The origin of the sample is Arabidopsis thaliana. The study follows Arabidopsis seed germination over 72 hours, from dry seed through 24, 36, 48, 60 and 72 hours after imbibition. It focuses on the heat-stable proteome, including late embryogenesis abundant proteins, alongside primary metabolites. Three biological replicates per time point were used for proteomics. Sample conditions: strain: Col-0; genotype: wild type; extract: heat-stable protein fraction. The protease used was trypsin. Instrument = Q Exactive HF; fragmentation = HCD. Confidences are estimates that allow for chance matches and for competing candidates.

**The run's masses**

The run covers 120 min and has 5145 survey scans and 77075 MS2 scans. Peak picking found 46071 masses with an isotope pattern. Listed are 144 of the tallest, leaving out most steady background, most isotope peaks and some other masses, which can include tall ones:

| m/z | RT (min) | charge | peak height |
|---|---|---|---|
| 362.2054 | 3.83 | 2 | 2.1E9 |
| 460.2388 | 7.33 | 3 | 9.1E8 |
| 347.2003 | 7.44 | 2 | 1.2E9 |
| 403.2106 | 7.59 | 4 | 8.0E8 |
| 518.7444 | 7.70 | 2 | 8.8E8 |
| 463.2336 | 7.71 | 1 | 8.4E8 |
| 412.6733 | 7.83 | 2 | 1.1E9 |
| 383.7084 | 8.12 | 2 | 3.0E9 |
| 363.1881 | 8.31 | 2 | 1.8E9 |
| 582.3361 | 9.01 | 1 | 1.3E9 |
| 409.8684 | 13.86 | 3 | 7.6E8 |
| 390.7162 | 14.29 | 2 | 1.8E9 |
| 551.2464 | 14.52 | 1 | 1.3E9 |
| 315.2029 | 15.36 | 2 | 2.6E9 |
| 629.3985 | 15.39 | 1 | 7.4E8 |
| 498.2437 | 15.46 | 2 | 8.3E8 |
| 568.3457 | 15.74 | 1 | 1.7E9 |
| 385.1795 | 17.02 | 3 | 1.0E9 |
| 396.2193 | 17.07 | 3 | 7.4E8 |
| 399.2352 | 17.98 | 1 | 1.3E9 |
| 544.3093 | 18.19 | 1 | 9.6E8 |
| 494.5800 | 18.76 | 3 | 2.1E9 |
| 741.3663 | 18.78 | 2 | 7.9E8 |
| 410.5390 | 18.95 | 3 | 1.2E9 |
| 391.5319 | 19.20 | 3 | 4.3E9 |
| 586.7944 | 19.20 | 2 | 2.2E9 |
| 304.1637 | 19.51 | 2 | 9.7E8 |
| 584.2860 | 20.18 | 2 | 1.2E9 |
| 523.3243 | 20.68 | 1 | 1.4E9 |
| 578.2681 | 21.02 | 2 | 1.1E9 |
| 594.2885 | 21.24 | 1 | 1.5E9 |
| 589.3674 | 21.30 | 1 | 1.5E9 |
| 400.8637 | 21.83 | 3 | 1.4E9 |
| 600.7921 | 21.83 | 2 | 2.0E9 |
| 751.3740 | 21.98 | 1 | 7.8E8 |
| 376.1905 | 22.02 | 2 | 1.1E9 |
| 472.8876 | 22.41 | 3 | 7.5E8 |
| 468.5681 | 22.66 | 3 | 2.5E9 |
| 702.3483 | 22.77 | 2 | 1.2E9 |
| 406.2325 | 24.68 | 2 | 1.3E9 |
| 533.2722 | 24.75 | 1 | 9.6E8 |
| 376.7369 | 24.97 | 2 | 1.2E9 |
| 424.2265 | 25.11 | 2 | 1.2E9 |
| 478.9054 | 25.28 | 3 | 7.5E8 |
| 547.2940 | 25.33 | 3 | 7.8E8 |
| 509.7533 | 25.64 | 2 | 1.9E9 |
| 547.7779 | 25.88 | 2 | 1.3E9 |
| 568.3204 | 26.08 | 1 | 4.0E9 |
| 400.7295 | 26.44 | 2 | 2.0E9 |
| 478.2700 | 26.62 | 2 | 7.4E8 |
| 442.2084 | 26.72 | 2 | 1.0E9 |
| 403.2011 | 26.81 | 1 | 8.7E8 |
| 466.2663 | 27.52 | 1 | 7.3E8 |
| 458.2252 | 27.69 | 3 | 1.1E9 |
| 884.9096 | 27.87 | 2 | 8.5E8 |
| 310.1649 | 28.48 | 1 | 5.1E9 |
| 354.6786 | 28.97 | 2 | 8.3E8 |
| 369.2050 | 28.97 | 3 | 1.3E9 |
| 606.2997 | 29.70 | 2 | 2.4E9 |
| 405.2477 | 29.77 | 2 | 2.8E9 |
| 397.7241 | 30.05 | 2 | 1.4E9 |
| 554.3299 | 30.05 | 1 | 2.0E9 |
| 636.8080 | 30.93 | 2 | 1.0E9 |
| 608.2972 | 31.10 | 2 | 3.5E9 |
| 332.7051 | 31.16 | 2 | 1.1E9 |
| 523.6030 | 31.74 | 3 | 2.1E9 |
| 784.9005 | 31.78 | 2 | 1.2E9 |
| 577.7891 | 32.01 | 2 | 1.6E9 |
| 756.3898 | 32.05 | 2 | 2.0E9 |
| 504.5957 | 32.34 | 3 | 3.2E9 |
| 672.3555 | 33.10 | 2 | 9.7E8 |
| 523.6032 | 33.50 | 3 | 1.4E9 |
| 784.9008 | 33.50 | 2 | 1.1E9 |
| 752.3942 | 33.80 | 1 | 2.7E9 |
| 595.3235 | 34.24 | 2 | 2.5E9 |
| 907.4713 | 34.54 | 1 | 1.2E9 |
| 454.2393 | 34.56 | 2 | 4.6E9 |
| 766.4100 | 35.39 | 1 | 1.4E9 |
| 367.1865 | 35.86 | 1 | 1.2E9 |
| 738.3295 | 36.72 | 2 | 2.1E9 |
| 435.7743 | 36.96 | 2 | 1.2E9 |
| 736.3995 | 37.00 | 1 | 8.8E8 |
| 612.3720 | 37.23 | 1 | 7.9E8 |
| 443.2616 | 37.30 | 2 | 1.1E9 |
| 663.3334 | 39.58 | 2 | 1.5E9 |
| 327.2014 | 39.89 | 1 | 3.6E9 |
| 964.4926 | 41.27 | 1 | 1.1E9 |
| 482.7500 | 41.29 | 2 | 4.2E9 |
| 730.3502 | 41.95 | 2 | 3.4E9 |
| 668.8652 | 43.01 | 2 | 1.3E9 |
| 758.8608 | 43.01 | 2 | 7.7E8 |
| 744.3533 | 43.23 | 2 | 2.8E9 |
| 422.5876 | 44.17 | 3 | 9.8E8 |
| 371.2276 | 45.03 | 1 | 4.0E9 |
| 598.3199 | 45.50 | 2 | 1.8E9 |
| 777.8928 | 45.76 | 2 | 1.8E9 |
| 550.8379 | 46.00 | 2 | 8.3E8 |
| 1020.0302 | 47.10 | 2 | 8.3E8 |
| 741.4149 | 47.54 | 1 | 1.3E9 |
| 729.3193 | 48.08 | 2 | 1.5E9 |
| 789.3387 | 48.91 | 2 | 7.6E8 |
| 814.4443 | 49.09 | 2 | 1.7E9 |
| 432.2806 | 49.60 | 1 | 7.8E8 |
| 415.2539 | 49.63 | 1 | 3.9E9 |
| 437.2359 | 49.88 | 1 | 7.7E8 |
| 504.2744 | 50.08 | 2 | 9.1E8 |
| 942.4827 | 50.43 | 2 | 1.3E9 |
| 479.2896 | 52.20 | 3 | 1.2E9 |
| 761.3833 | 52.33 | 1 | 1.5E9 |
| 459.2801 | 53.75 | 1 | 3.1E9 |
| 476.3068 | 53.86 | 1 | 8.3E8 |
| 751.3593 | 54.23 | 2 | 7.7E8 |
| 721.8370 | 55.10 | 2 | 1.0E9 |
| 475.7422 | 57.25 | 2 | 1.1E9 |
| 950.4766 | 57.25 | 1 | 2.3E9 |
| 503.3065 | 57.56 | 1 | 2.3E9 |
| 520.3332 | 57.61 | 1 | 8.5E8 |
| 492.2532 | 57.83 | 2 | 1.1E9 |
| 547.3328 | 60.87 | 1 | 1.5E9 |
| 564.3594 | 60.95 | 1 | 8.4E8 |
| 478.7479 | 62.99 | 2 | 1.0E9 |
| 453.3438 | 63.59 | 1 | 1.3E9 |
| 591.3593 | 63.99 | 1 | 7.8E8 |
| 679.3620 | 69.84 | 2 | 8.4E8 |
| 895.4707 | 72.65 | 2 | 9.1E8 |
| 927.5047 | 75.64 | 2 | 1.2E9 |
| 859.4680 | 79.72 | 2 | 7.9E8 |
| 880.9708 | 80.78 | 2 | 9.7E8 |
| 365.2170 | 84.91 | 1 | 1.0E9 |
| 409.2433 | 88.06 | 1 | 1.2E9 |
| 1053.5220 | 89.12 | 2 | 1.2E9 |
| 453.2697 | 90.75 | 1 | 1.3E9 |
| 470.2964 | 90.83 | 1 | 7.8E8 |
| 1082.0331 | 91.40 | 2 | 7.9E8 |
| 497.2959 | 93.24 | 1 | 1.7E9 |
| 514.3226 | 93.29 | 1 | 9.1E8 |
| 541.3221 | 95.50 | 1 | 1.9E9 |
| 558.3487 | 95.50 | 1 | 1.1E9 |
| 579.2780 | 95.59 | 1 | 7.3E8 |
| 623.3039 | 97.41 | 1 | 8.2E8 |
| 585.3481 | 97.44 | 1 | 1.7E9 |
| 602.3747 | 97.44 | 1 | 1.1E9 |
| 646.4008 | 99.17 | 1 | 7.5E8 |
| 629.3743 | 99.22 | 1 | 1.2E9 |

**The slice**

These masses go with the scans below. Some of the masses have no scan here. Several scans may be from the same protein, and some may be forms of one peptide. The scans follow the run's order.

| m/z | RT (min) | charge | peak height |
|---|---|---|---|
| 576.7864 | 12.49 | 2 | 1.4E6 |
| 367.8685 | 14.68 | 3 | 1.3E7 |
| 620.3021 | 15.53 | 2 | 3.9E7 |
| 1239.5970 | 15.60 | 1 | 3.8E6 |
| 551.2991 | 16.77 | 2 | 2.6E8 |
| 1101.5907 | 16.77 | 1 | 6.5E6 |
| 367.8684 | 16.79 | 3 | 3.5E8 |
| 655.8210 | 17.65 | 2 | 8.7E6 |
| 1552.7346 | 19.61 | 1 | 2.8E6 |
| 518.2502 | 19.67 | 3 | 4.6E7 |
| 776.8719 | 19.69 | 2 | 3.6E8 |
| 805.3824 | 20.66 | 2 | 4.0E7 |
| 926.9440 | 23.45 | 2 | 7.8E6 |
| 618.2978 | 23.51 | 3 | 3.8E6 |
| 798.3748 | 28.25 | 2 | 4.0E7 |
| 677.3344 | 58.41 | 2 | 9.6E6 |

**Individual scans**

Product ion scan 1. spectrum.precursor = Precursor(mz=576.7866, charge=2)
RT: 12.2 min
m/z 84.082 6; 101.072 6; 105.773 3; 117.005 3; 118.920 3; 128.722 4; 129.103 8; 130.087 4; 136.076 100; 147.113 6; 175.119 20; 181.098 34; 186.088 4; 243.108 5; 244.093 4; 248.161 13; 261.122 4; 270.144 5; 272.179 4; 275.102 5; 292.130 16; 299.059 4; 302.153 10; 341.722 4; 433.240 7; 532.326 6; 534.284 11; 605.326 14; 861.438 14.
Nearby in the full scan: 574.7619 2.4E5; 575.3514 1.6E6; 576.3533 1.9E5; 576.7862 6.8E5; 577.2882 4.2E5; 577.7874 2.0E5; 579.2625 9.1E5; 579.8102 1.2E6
Shortlist:
* YQAGQATGQTK: 0.99
Source protein: AT3g02480/F16B3_11 (ABR, Q9M892)
Fragment ions: 136.076 [immonium Y]; 292.130 [b2]; 605.326 [y6]; 861.438 [y9]; 248.161 [y2]; 534.284 [y5]; 129.103 [y1-H2O]; 433.240 [y4]; 101.072 [immonium Q]; 84.082 [immonium K-NH3]; 147.113 [y1]; 275.102 [b2-NH3]; 130.087 [y1-NH3]; 186.088 [internal-GQ]

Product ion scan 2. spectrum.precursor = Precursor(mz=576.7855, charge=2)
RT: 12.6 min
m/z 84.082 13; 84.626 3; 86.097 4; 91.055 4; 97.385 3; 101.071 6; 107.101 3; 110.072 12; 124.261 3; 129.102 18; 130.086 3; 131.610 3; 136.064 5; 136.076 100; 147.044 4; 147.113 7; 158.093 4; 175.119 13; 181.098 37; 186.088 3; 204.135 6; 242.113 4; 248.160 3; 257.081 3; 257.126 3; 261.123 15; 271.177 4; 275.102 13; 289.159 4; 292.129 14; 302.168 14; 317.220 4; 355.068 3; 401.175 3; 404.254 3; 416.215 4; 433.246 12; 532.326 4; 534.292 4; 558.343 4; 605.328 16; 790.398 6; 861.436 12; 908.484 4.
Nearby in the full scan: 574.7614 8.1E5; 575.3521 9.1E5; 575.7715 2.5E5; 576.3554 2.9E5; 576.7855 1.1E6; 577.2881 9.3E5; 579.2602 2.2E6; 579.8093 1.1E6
The same precursor as scan 1 and at about the same time. Recurring here: that scan's b2, y1, y2, y4, y5, y6 and y9.
Shortlist:
* YQAGQATGQTK: 0.99
Source protein: AT3g02480/F16B3_11 (ABR, Q9M892)
Fragment ions: 136.076 [immonium Y]; 129.102 [y1-H2O]; 605.328 [y6]; 292.129 [b2]; 275.102 [b2-NH3]; 84.082 [immonium K-NH3]; 861.436 [y9]; 433.246 [y4]; 147.113 [y1]; 790.398 [y8]; 101.071 [immonium Q]; 534.292 [y5]; 158.093 [internal-GQ-CO]; 416.215 [y4-NH3]; 130.086 [y1-NH3]; 248.160 [y2]; 186.088 [internal-GQ]; 257.126 [internal-QAG]

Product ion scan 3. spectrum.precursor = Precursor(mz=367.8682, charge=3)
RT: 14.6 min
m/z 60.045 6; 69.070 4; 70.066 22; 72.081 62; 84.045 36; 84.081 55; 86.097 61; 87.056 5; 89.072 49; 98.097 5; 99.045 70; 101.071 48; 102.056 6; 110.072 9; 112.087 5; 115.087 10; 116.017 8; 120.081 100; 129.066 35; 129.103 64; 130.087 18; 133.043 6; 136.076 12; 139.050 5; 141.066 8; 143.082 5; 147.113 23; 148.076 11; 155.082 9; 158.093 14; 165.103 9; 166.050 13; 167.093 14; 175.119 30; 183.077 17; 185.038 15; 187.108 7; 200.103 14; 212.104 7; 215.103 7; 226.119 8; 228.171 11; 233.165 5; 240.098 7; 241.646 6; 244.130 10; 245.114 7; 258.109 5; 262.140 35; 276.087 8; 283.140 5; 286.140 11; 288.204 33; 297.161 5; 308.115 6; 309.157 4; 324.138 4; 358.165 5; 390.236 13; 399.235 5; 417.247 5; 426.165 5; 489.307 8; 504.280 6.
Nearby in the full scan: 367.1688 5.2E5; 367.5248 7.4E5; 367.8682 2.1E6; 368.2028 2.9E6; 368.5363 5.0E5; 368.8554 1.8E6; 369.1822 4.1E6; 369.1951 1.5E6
Shortlist:
* AQGAADVVKDK: 0.99
Source protein: AT3g02480/F16B3_11 (ABR, Q9M892)
Fragment ions: 129.103 [y1-H2O]; 72.081 [immonium V]; 84.081 [immonium K-NH3]; 101.071 [immonium Q]; 84.045 [immonium Q-NH3]; 262.140 [y2]; 147.113 [y1]; 130.087 [y1-NH3]; 183.077 [b2-NH3]; 200.103 [b2]; 390.236 [y3]; 244.130 [y2-H2O]; 489.307 [y4]; 187.108 [y3-NH3²⁺]; 240.098 [b3-NH3]; 245.114 [y2-NH3]

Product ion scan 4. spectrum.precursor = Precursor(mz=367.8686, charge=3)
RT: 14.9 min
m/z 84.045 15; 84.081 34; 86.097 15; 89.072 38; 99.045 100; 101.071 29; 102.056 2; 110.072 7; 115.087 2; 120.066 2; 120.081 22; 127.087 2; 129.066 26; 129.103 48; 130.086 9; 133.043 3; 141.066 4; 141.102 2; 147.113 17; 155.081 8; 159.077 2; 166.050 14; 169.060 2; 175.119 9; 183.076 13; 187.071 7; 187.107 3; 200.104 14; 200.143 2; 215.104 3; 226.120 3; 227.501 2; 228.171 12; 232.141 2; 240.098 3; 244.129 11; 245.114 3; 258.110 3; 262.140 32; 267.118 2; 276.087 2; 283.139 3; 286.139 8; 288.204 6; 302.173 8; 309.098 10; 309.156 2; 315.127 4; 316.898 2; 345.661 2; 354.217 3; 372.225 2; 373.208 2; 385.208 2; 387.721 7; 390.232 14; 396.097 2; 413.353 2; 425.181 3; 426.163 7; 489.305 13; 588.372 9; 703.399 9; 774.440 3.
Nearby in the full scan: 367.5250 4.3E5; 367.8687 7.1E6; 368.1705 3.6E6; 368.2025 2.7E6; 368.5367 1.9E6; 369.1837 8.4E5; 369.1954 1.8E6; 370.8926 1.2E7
The same precursor as scan 3 and at about the same time. Recurring here: that scan's b2, y1, y2, y3 and y4.
Shortlist:
* AQGAADVVKDK: 0.99
Source protein: AT3g02480/F16B3_11 (ABR, Q9M892)
Fragment ions: 129.103 [y1-H2O]; 84.081 [immonium K-NH3]; 262.140 [y2]; 101.071 [immonium Q]; 147.113 [y1]; 84.045 [immonium Q-NH3]; 200.104 [b2]; 390.232 [y3]; 183.076 [b2-NH3]; 489.305 [y4]; 244.129 [y2-H2O]; 703.399 [y6]; 588.372 [y5]; 130.086 [y1-NH3]; 286.139 [internal-ADV]; 387.721 [y7²⁺]; 774.440 [y7]; 240.098 [b3-NH3]; 245.114 [y2-NH3]; 258.110 [internal-AAD]; 187.107 [y3-NH3²⁺]; 372.225 [y3-H2O]; 373.208 [y3-NH3]; 385.208 [internal-ADVV]

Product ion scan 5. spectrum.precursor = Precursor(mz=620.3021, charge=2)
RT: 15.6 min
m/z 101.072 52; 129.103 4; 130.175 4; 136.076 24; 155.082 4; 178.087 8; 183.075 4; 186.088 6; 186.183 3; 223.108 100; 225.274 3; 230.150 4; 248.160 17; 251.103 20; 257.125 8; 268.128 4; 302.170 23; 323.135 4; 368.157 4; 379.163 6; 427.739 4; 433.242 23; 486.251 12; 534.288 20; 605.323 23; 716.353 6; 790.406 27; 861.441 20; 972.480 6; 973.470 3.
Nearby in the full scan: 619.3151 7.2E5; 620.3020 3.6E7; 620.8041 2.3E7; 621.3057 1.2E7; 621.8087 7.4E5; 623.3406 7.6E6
Against scan 1, this peptide measures about 87.03 Da heavier. Recurring here: that scan's y2, y4, y5, y6 and y9. Moved by the same mass: scan 1's b2 to 379.163 (b3 here).
Shortlist:
* SYQAGQATGQTK: 0.99
Source protein: AT3g02480/F16B3_11 (ABR, Q9M892)
Fragment ions: 223.108 [a2]; 101.072 [immonium Q]; 790.406 [y8]; 136.076 [immonium Y]; 605.323 [y6]; 433.242 [y4]; 251.103 [b2]; 534.288 [y5]; 861.441 [y9]; 248.160 [y2]; 486.251 [y10-H2O²⁺]; 257.125 [internal-QAG]; 972.480 [y10-NH3]; 716.353 [y7-NH3]; 379.163 [b3]; 186.088 [internal-GQ]; 230.150 [y2-H2O]; 129.103 [y1-H2O]

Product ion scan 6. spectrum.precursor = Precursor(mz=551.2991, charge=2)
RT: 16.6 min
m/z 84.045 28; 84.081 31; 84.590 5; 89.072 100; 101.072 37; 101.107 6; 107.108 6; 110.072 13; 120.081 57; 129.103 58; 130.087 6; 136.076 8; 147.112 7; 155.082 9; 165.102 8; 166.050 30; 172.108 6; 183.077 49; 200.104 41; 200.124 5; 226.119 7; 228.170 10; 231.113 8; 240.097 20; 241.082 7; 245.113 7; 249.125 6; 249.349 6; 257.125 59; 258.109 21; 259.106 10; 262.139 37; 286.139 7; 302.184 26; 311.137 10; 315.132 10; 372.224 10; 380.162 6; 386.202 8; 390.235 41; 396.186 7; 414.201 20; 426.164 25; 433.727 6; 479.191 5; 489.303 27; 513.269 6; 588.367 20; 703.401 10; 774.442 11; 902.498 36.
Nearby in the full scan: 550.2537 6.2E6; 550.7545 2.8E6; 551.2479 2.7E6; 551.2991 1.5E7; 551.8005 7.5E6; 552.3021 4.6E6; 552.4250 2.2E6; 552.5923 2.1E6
The same neutral mass as scan 4, at another charge, but 2 min later. Recurring here: that scan's b2, y1, y2, y3, y4, y5, y6 and y7.
Shortlist:
* AQGAADVVKDK: 0.99
Source protein: AT3g02480/F16B3_11 (ABR, Q9M892)
Fragment ions: 257.125 [b3]; 129.103 [y1-H2O]; 183.077 [b2-NH3]; 390.235 [y3]; 200.104 [b2]; 262.139 [y2]; 101.072 [immonium Q]; 902.498 [y9]; 84.081 [immonium K-NH3]; 84.045 [immonium Q-NH3]; 489.303 [y4]; 258.109 [internal-AAD]; 588.367 [y5]; 240.097 [b3-NH3]; 774.442 [y7]; 372.224 [y3-H2O]; 311.137 [b4-NH3]; 315.132 [internal-GAAD]; 703.401 [y6]; 147.112 [y1]; 286.139 [internal-ADV]; 245.113 [y2-NH3]; 130.087 [y1-NH3]; 101.107 [immonium K]; 172.108 [a2]

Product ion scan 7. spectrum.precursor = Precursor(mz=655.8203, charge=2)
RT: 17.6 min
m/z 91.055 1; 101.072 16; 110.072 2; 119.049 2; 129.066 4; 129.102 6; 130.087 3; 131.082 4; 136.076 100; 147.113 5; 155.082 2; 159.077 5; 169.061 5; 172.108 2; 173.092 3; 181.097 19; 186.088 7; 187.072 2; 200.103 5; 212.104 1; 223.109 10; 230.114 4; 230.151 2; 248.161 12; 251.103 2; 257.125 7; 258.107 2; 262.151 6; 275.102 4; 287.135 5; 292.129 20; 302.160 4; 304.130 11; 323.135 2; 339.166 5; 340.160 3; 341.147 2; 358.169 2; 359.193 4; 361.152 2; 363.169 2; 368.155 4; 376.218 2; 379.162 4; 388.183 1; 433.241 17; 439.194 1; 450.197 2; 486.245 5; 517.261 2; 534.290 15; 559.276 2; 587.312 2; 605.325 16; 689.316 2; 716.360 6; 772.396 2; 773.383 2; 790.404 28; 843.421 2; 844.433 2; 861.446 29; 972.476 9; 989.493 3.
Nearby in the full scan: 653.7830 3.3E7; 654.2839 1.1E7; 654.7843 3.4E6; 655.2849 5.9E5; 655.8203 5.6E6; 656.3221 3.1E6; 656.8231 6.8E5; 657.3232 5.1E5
Relative to scan 5, this peptide measures about 71.04 Da heavier. Recurring here: that scan's y2, y4, y5, y6, y8 and y9. Moved by the same mass: that scan's b3 to 450.197 (b4 here).
Shortlist:
* ASYQAGQATGQTK: 0.99
Source protein: AT3g02480/F16B3_11 (ABR, Q9M892)
Fragment ions: 136.076 [immonium Y]; 861.446 [y9]; 790.404 [y8]; 292.129 [internal-YQ]; 433.241 [y4]; 101.072 [immonium Q]; 605.325 [y6]; 534.290 [y5]; 248.161 [y2]; 304.130 [b3-H2O]; 223.109 [internal-SY-CO]; 972.476 [y10-NH3]; 257.125 [internal-QAG]; 186.088 [internal-GQ]; 129.102 [y1-H2O]; 716.360 [y7-NH3]; 147.113 [y1]; 486.245 [y10-H2O²⁺]; 287.135 [internal-TGQ]; 159.077 [b2]; 200.103 [internal-QA]; 230.114 [internal-QT]; 359.193 [y3-NH3]; 379.162 [internal-SYQ]; 129.066 [internal-AG]; 131.082 [a2]; 173.092 [internal-AT]; 130.087 [y1-NH3]; 989.493 [y10]; 251.103 [internal-SY]; 587.312 [y6-H2O]; 772.396 [y8-H2O]; 843.421 [y9-H2O]; 361.152 [internal-SYQ-H2O]; 172.108 [internal-QA-CO]; 773.383 [y8-NH3]; 155.082 [internal-AT-H2O]; 450.197 [b4]; 363.169 [internal-YQA]; 376.218 [y3]; 230.151 [y2-H2O]; 517.261 [y5-NH3]; 212.104 [internal-QT-H2O]; 388.183 [internal-TGQT]

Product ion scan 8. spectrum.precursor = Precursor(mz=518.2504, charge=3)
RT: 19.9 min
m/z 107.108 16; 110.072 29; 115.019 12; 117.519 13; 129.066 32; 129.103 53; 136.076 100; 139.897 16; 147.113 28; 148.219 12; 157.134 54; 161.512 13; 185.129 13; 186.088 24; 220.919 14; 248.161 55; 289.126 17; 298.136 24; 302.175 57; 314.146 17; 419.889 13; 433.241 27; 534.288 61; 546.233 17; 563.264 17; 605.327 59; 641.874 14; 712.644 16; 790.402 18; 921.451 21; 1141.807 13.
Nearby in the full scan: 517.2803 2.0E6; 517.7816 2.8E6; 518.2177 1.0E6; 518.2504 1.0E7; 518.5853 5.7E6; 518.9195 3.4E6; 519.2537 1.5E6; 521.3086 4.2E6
Compared with scan 7, the neutral mass is about 242.10 Da heavier. The peaks in common include that scan's y1, y2, y4, y5, y6 and y8.
Shortlist:
* QNASYQAGQATGQTK: 0.99
Source protein: AT3g02480/F16B3_11 (ABR, Q9M892)
Fragment ions: 136.076 [immonium Y]; 534.288 [y5]; 605.327 [y6]; 248.161 [y2]; 129.103 [y1-H2O]; 129.066 [internal-AG]; 147.113 [y1]; 433.241 [y4]; 186.088 [internal-NA]; 790.402 [y8]; 546.233 [b5-H2O]; 314.146 [b3]

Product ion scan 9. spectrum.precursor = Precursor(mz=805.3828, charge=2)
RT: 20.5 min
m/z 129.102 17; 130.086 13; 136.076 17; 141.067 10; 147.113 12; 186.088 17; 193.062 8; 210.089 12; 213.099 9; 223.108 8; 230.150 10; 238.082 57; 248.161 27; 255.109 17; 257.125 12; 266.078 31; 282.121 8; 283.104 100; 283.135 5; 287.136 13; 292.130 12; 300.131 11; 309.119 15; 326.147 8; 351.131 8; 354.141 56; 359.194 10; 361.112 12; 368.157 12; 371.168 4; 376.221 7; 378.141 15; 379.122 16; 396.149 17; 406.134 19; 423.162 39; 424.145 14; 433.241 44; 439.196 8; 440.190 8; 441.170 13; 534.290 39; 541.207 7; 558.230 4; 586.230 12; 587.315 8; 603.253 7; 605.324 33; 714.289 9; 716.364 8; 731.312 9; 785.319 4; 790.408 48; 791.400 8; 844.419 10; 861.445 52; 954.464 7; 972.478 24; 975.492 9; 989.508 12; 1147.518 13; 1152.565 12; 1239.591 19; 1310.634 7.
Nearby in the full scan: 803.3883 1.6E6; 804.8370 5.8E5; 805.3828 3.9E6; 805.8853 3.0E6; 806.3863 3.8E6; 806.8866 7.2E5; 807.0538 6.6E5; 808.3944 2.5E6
Against scan 8, this peptide measures about 57.02 Da heavier. The peaks in common include scan 8's y1, y2, y4, y5, y6 and y8. Shifted by that mass: that scan's b3 to 371.168.
Shortlist:
* [Carbamidomethyl]-QNASYQAGQATGQTK: 0.80
Source protein: AT3g02480/F16B3_11 (ABR, Q9M892), if the peptide is right
Fragment ions: 283.104 [b2-NH3]; 354.141 [b3-NH3]; 861.445 [y9]; 790.408 [y8]; 433.241 [y4]; 534.290 [y5]; 605.324 [y6]; 248.161 [y2]; 972.478 [y10-NH3]; 1239.591 [y12]; 136.076 [immonium Y]; 129.102 [y1-H2O]; 186.088 [b1]; 287.136 [internal-TGQ]; 130.086 [y1-NH3]; 441.170 [b4-NH3]; 989.508 [y10]; 292.130 [internal-YQ]; 1152.565 [y11]; 257.125 [internal-QAG]; 147.113 [y1]; 300.131 [b2]; 359.194 [y3-NH3]; 844.419 [y9-NH3]; 230.150 [y2-H2O]; 731.312 [b6-H2O]; 587.315 [y6-H2O]; 282.121 [b2-H2O]; 716.364 [y7-NH3]; 440.190 [b4-H2O]; 1310.634 [y13]; 376.221 [y3]; 603.253 [b5-H2O]; 371.168 [b3]

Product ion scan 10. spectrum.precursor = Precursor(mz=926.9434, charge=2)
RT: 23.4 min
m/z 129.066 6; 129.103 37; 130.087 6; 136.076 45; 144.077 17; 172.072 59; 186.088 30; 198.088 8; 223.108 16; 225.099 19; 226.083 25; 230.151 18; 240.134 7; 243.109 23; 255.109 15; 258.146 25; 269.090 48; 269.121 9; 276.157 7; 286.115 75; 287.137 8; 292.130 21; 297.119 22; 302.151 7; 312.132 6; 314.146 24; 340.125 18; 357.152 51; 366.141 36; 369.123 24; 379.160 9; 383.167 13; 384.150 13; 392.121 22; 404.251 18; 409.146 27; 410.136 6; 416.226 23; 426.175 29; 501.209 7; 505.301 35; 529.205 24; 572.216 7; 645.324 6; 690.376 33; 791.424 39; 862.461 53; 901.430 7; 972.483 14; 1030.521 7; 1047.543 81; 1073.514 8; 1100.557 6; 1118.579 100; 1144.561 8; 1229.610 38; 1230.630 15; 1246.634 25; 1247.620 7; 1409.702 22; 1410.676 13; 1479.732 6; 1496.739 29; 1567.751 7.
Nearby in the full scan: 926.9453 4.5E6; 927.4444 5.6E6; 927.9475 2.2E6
Shortlist:
* [Carbamyl]-QNASYQAGQATGQTKEK: 0.85
Source protein: AT3g02480/F16B3_11 (ABR, Q9M892)
Fragment ions: 1118.579 [y11]; 1047.543 [y10]; 286.115 [b2]; 172.072 [b1]; 862.461 [y8]; 357.152 [b3]; 269.090 [b2-NH3]; 136.076 [immonium Y]; 791.424 [y7]; 1229.610 [y12-NH3]; 129.103 [y1-H2O]; 505.301 [y4]; 690.376 [y6]; 186.088 [internal-NA]; 426.175 [b4-H2O]; 1496.739 [y14]; 258.146 [y2-H2O]; 1246.634 [y12]; 1409.702 [y13]; 292.130 [internal-YQ]; 230.151 [internal-TK]; 340.125 [b3-NH3]; 404.251 [y3]; 144.077 [a1]; 379.160 [internal-SYQ]; 287.137 [internal-TGQ]; 276.157 [y2]; 1030.521 [y10-NH3]; 130.087 [y1-NH3]; 129.066 [internal-AG]

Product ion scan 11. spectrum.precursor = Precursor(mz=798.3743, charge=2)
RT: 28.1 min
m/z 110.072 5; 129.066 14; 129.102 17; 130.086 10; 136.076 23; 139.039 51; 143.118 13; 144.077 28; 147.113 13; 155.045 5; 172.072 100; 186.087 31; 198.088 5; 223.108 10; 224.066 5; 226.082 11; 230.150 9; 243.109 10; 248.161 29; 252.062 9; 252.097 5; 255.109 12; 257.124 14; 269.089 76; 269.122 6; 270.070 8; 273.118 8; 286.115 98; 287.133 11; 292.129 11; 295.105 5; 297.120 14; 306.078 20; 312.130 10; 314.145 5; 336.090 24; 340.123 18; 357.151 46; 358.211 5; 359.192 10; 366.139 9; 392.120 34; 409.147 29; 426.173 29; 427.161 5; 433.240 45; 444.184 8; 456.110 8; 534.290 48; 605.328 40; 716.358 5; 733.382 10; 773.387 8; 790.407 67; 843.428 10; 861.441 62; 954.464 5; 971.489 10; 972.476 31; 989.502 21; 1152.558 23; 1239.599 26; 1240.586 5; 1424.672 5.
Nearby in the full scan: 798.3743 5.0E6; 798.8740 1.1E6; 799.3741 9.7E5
Relative to scan 8, this peptide measures about 43.00 Da heavier. The peaks in common include that scan's y1, y2, y4, y5, y6 and y8. Shifted by that mass: that scan's b3 to 357.151.
Shortlist:
* [Carbamyl]-QNASYQAGQATGQTK: 0.90
Source protein: AT3g02480/F16B3_11 (ABR, Q9M892)
Fragment ions: 172.072 [b1]; 286.115 [b2]; 269.089 [b2-NH3]; 790.407 [y8]; 861.441 [y9]; 534.290 [y5]; 357.151 [b3]; 433.240 [y4]; 605.328 [y6]; 972.476 [y10-NH3]; 186.087 [internal-NA]; 248.161 [y2]; 426.173 [b4-H2O]; 144.077 [a1]; 1239.599 [y12]; 136.076 [immonium Y]; 1152.558 [y11]; 989.502 [y10]; 340.123 [b3-NH3]; 129.102 [y1-H2O]; 129.066 [internal-AG]; 257.124 [internal-QAG]; 147.113 [y1]; 255.109 [internal-NAS-H2O]; 292.129 [internal-YQ]; 287.133 [internal-TGQ]; 733.382 [y7]; 359.192 [y3-NH3]; 971.489 [y10-H2O]; 843.428 [y9-H2O]; 130.086 [y1-NH3]; 230.150 [y2-H2O]; 444.184 [b4]; 773.387 [y8-NH3]; 273.118 [internal-NAS]; 269.122 [internal-TGQ-H2O]; 427.161 [b4-NH3]; 716.358 [y7-NH3]; 1424.672 [y14]; 358.211 [y3-H2O]

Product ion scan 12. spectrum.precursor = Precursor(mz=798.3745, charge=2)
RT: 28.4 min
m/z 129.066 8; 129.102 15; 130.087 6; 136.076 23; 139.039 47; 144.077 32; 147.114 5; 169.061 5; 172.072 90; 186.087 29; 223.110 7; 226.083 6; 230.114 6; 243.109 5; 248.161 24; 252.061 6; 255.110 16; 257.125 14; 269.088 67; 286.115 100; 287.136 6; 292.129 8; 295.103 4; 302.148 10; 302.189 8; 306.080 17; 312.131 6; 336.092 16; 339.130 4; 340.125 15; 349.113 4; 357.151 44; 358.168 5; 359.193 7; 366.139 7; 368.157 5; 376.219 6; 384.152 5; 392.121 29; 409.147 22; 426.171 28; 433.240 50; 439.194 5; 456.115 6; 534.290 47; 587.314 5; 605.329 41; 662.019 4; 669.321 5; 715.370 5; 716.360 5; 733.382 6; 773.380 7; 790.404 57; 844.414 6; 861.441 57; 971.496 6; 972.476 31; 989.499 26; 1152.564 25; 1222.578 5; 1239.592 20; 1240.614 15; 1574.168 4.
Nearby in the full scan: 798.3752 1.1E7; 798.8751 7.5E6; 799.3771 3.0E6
Same precursor as scan 11 and at about the same time. The peaks in common include that scan's y5, y6, y7, y8, y9, y10, y11 and y12.
Shortlist:
* [Carbamyl]-QNASYQAGQATGQTK: 0.90
Source protein: AT3g02480/F16B3_11 (ABR, Q9M892)
Fragment ions: 286.115 [b2]; 172.072 [b1]; 269.088 [b2-NH3]; 790.404 [y8]; 861.441 [y9]; 433.240 [y4]; 534.290 [y5]; 357.151 [b3]; 605.329 [y6]; 144.077 [a1]; 972.476 [y10-NH3]; 186.087 [internal-NA]; 426.171 [b4-H2O]; 989.499 [y10]; 1152.564 [y11]; 248.161 [y2]; 136.076 [immonium Y]; 1239.592 [y12]; 340.125 [b3-NH3]; 129.102 [y1-H2O]; 257.125 [internal-QAG]; 292.129 [internal-YQ]; 129.066 [internal-AG]; 359.193 [y3-NH3]; 773.380 [y8-NH3]; 130.087 [y1-NH3]; 733.382 [y7]; 844.414 [y9-NH3]; 971.496 [y10-H2O]; 230.114 [internal-QT]; 376.219 [y3]; 287.136 [internal-TGQ]; 147.114 [y1]; 715.370 [y7-H2O]; 1222.578 [y12-NH3]; 587.314 [y6-H2O]; 716.360 [y7-NH3]

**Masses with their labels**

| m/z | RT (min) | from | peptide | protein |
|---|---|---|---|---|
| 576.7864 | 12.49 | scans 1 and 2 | YQAGQATGQTK | ABR |
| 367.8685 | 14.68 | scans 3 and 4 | AQGAADVVKDK | ABR |
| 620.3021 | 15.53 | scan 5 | SYQAGQATGQTK | ABR |
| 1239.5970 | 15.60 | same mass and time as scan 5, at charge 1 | SYQAGQATGQTK | ABR |
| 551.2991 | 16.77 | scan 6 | AQGAADVVKDK | ABR |
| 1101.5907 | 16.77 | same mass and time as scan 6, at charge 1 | AQGAADVVKDK | ABR |
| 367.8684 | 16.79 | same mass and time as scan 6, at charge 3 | AQGAADVVKDK | ABR |
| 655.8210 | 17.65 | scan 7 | ASYQAGQATGQTK | ABR |
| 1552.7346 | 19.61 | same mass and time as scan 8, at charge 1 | QNASYQAGQATGQTK | ABR |
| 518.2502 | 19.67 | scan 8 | QNASYQAGQATGQTK | ABR |
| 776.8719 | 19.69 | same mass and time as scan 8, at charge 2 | QNASYQAGQATGQTK | ABR |
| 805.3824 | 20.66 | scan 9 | [Carbamidomethyl]-QNASYQAGQATGQTK (uncertain) | ABR, if the peptide is right |
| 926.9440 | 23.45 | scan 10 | [Carbamyl]-QNASYQAGQATGQTKEK | ABR |
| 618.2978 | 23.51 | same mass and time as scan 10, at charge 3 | [Carbamyl]-QNASYQAGQATGQTKEK | ABR |
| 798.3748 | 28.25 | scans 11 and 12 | [Carbamyl]-QNASYQAGQATGQTK | ABR |
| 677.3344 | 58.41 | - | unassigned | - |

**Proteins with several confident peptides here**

- Scans 1, 2, 3, 4, 5, 6, 7, 8, 10, 11 and 12: 6 peptides of AT3g02480/F16B3_11 (ABR, Q9M892). These scans cover residues 5-21 and 51-61 of its 68 residues. Scan 9 may belong here too.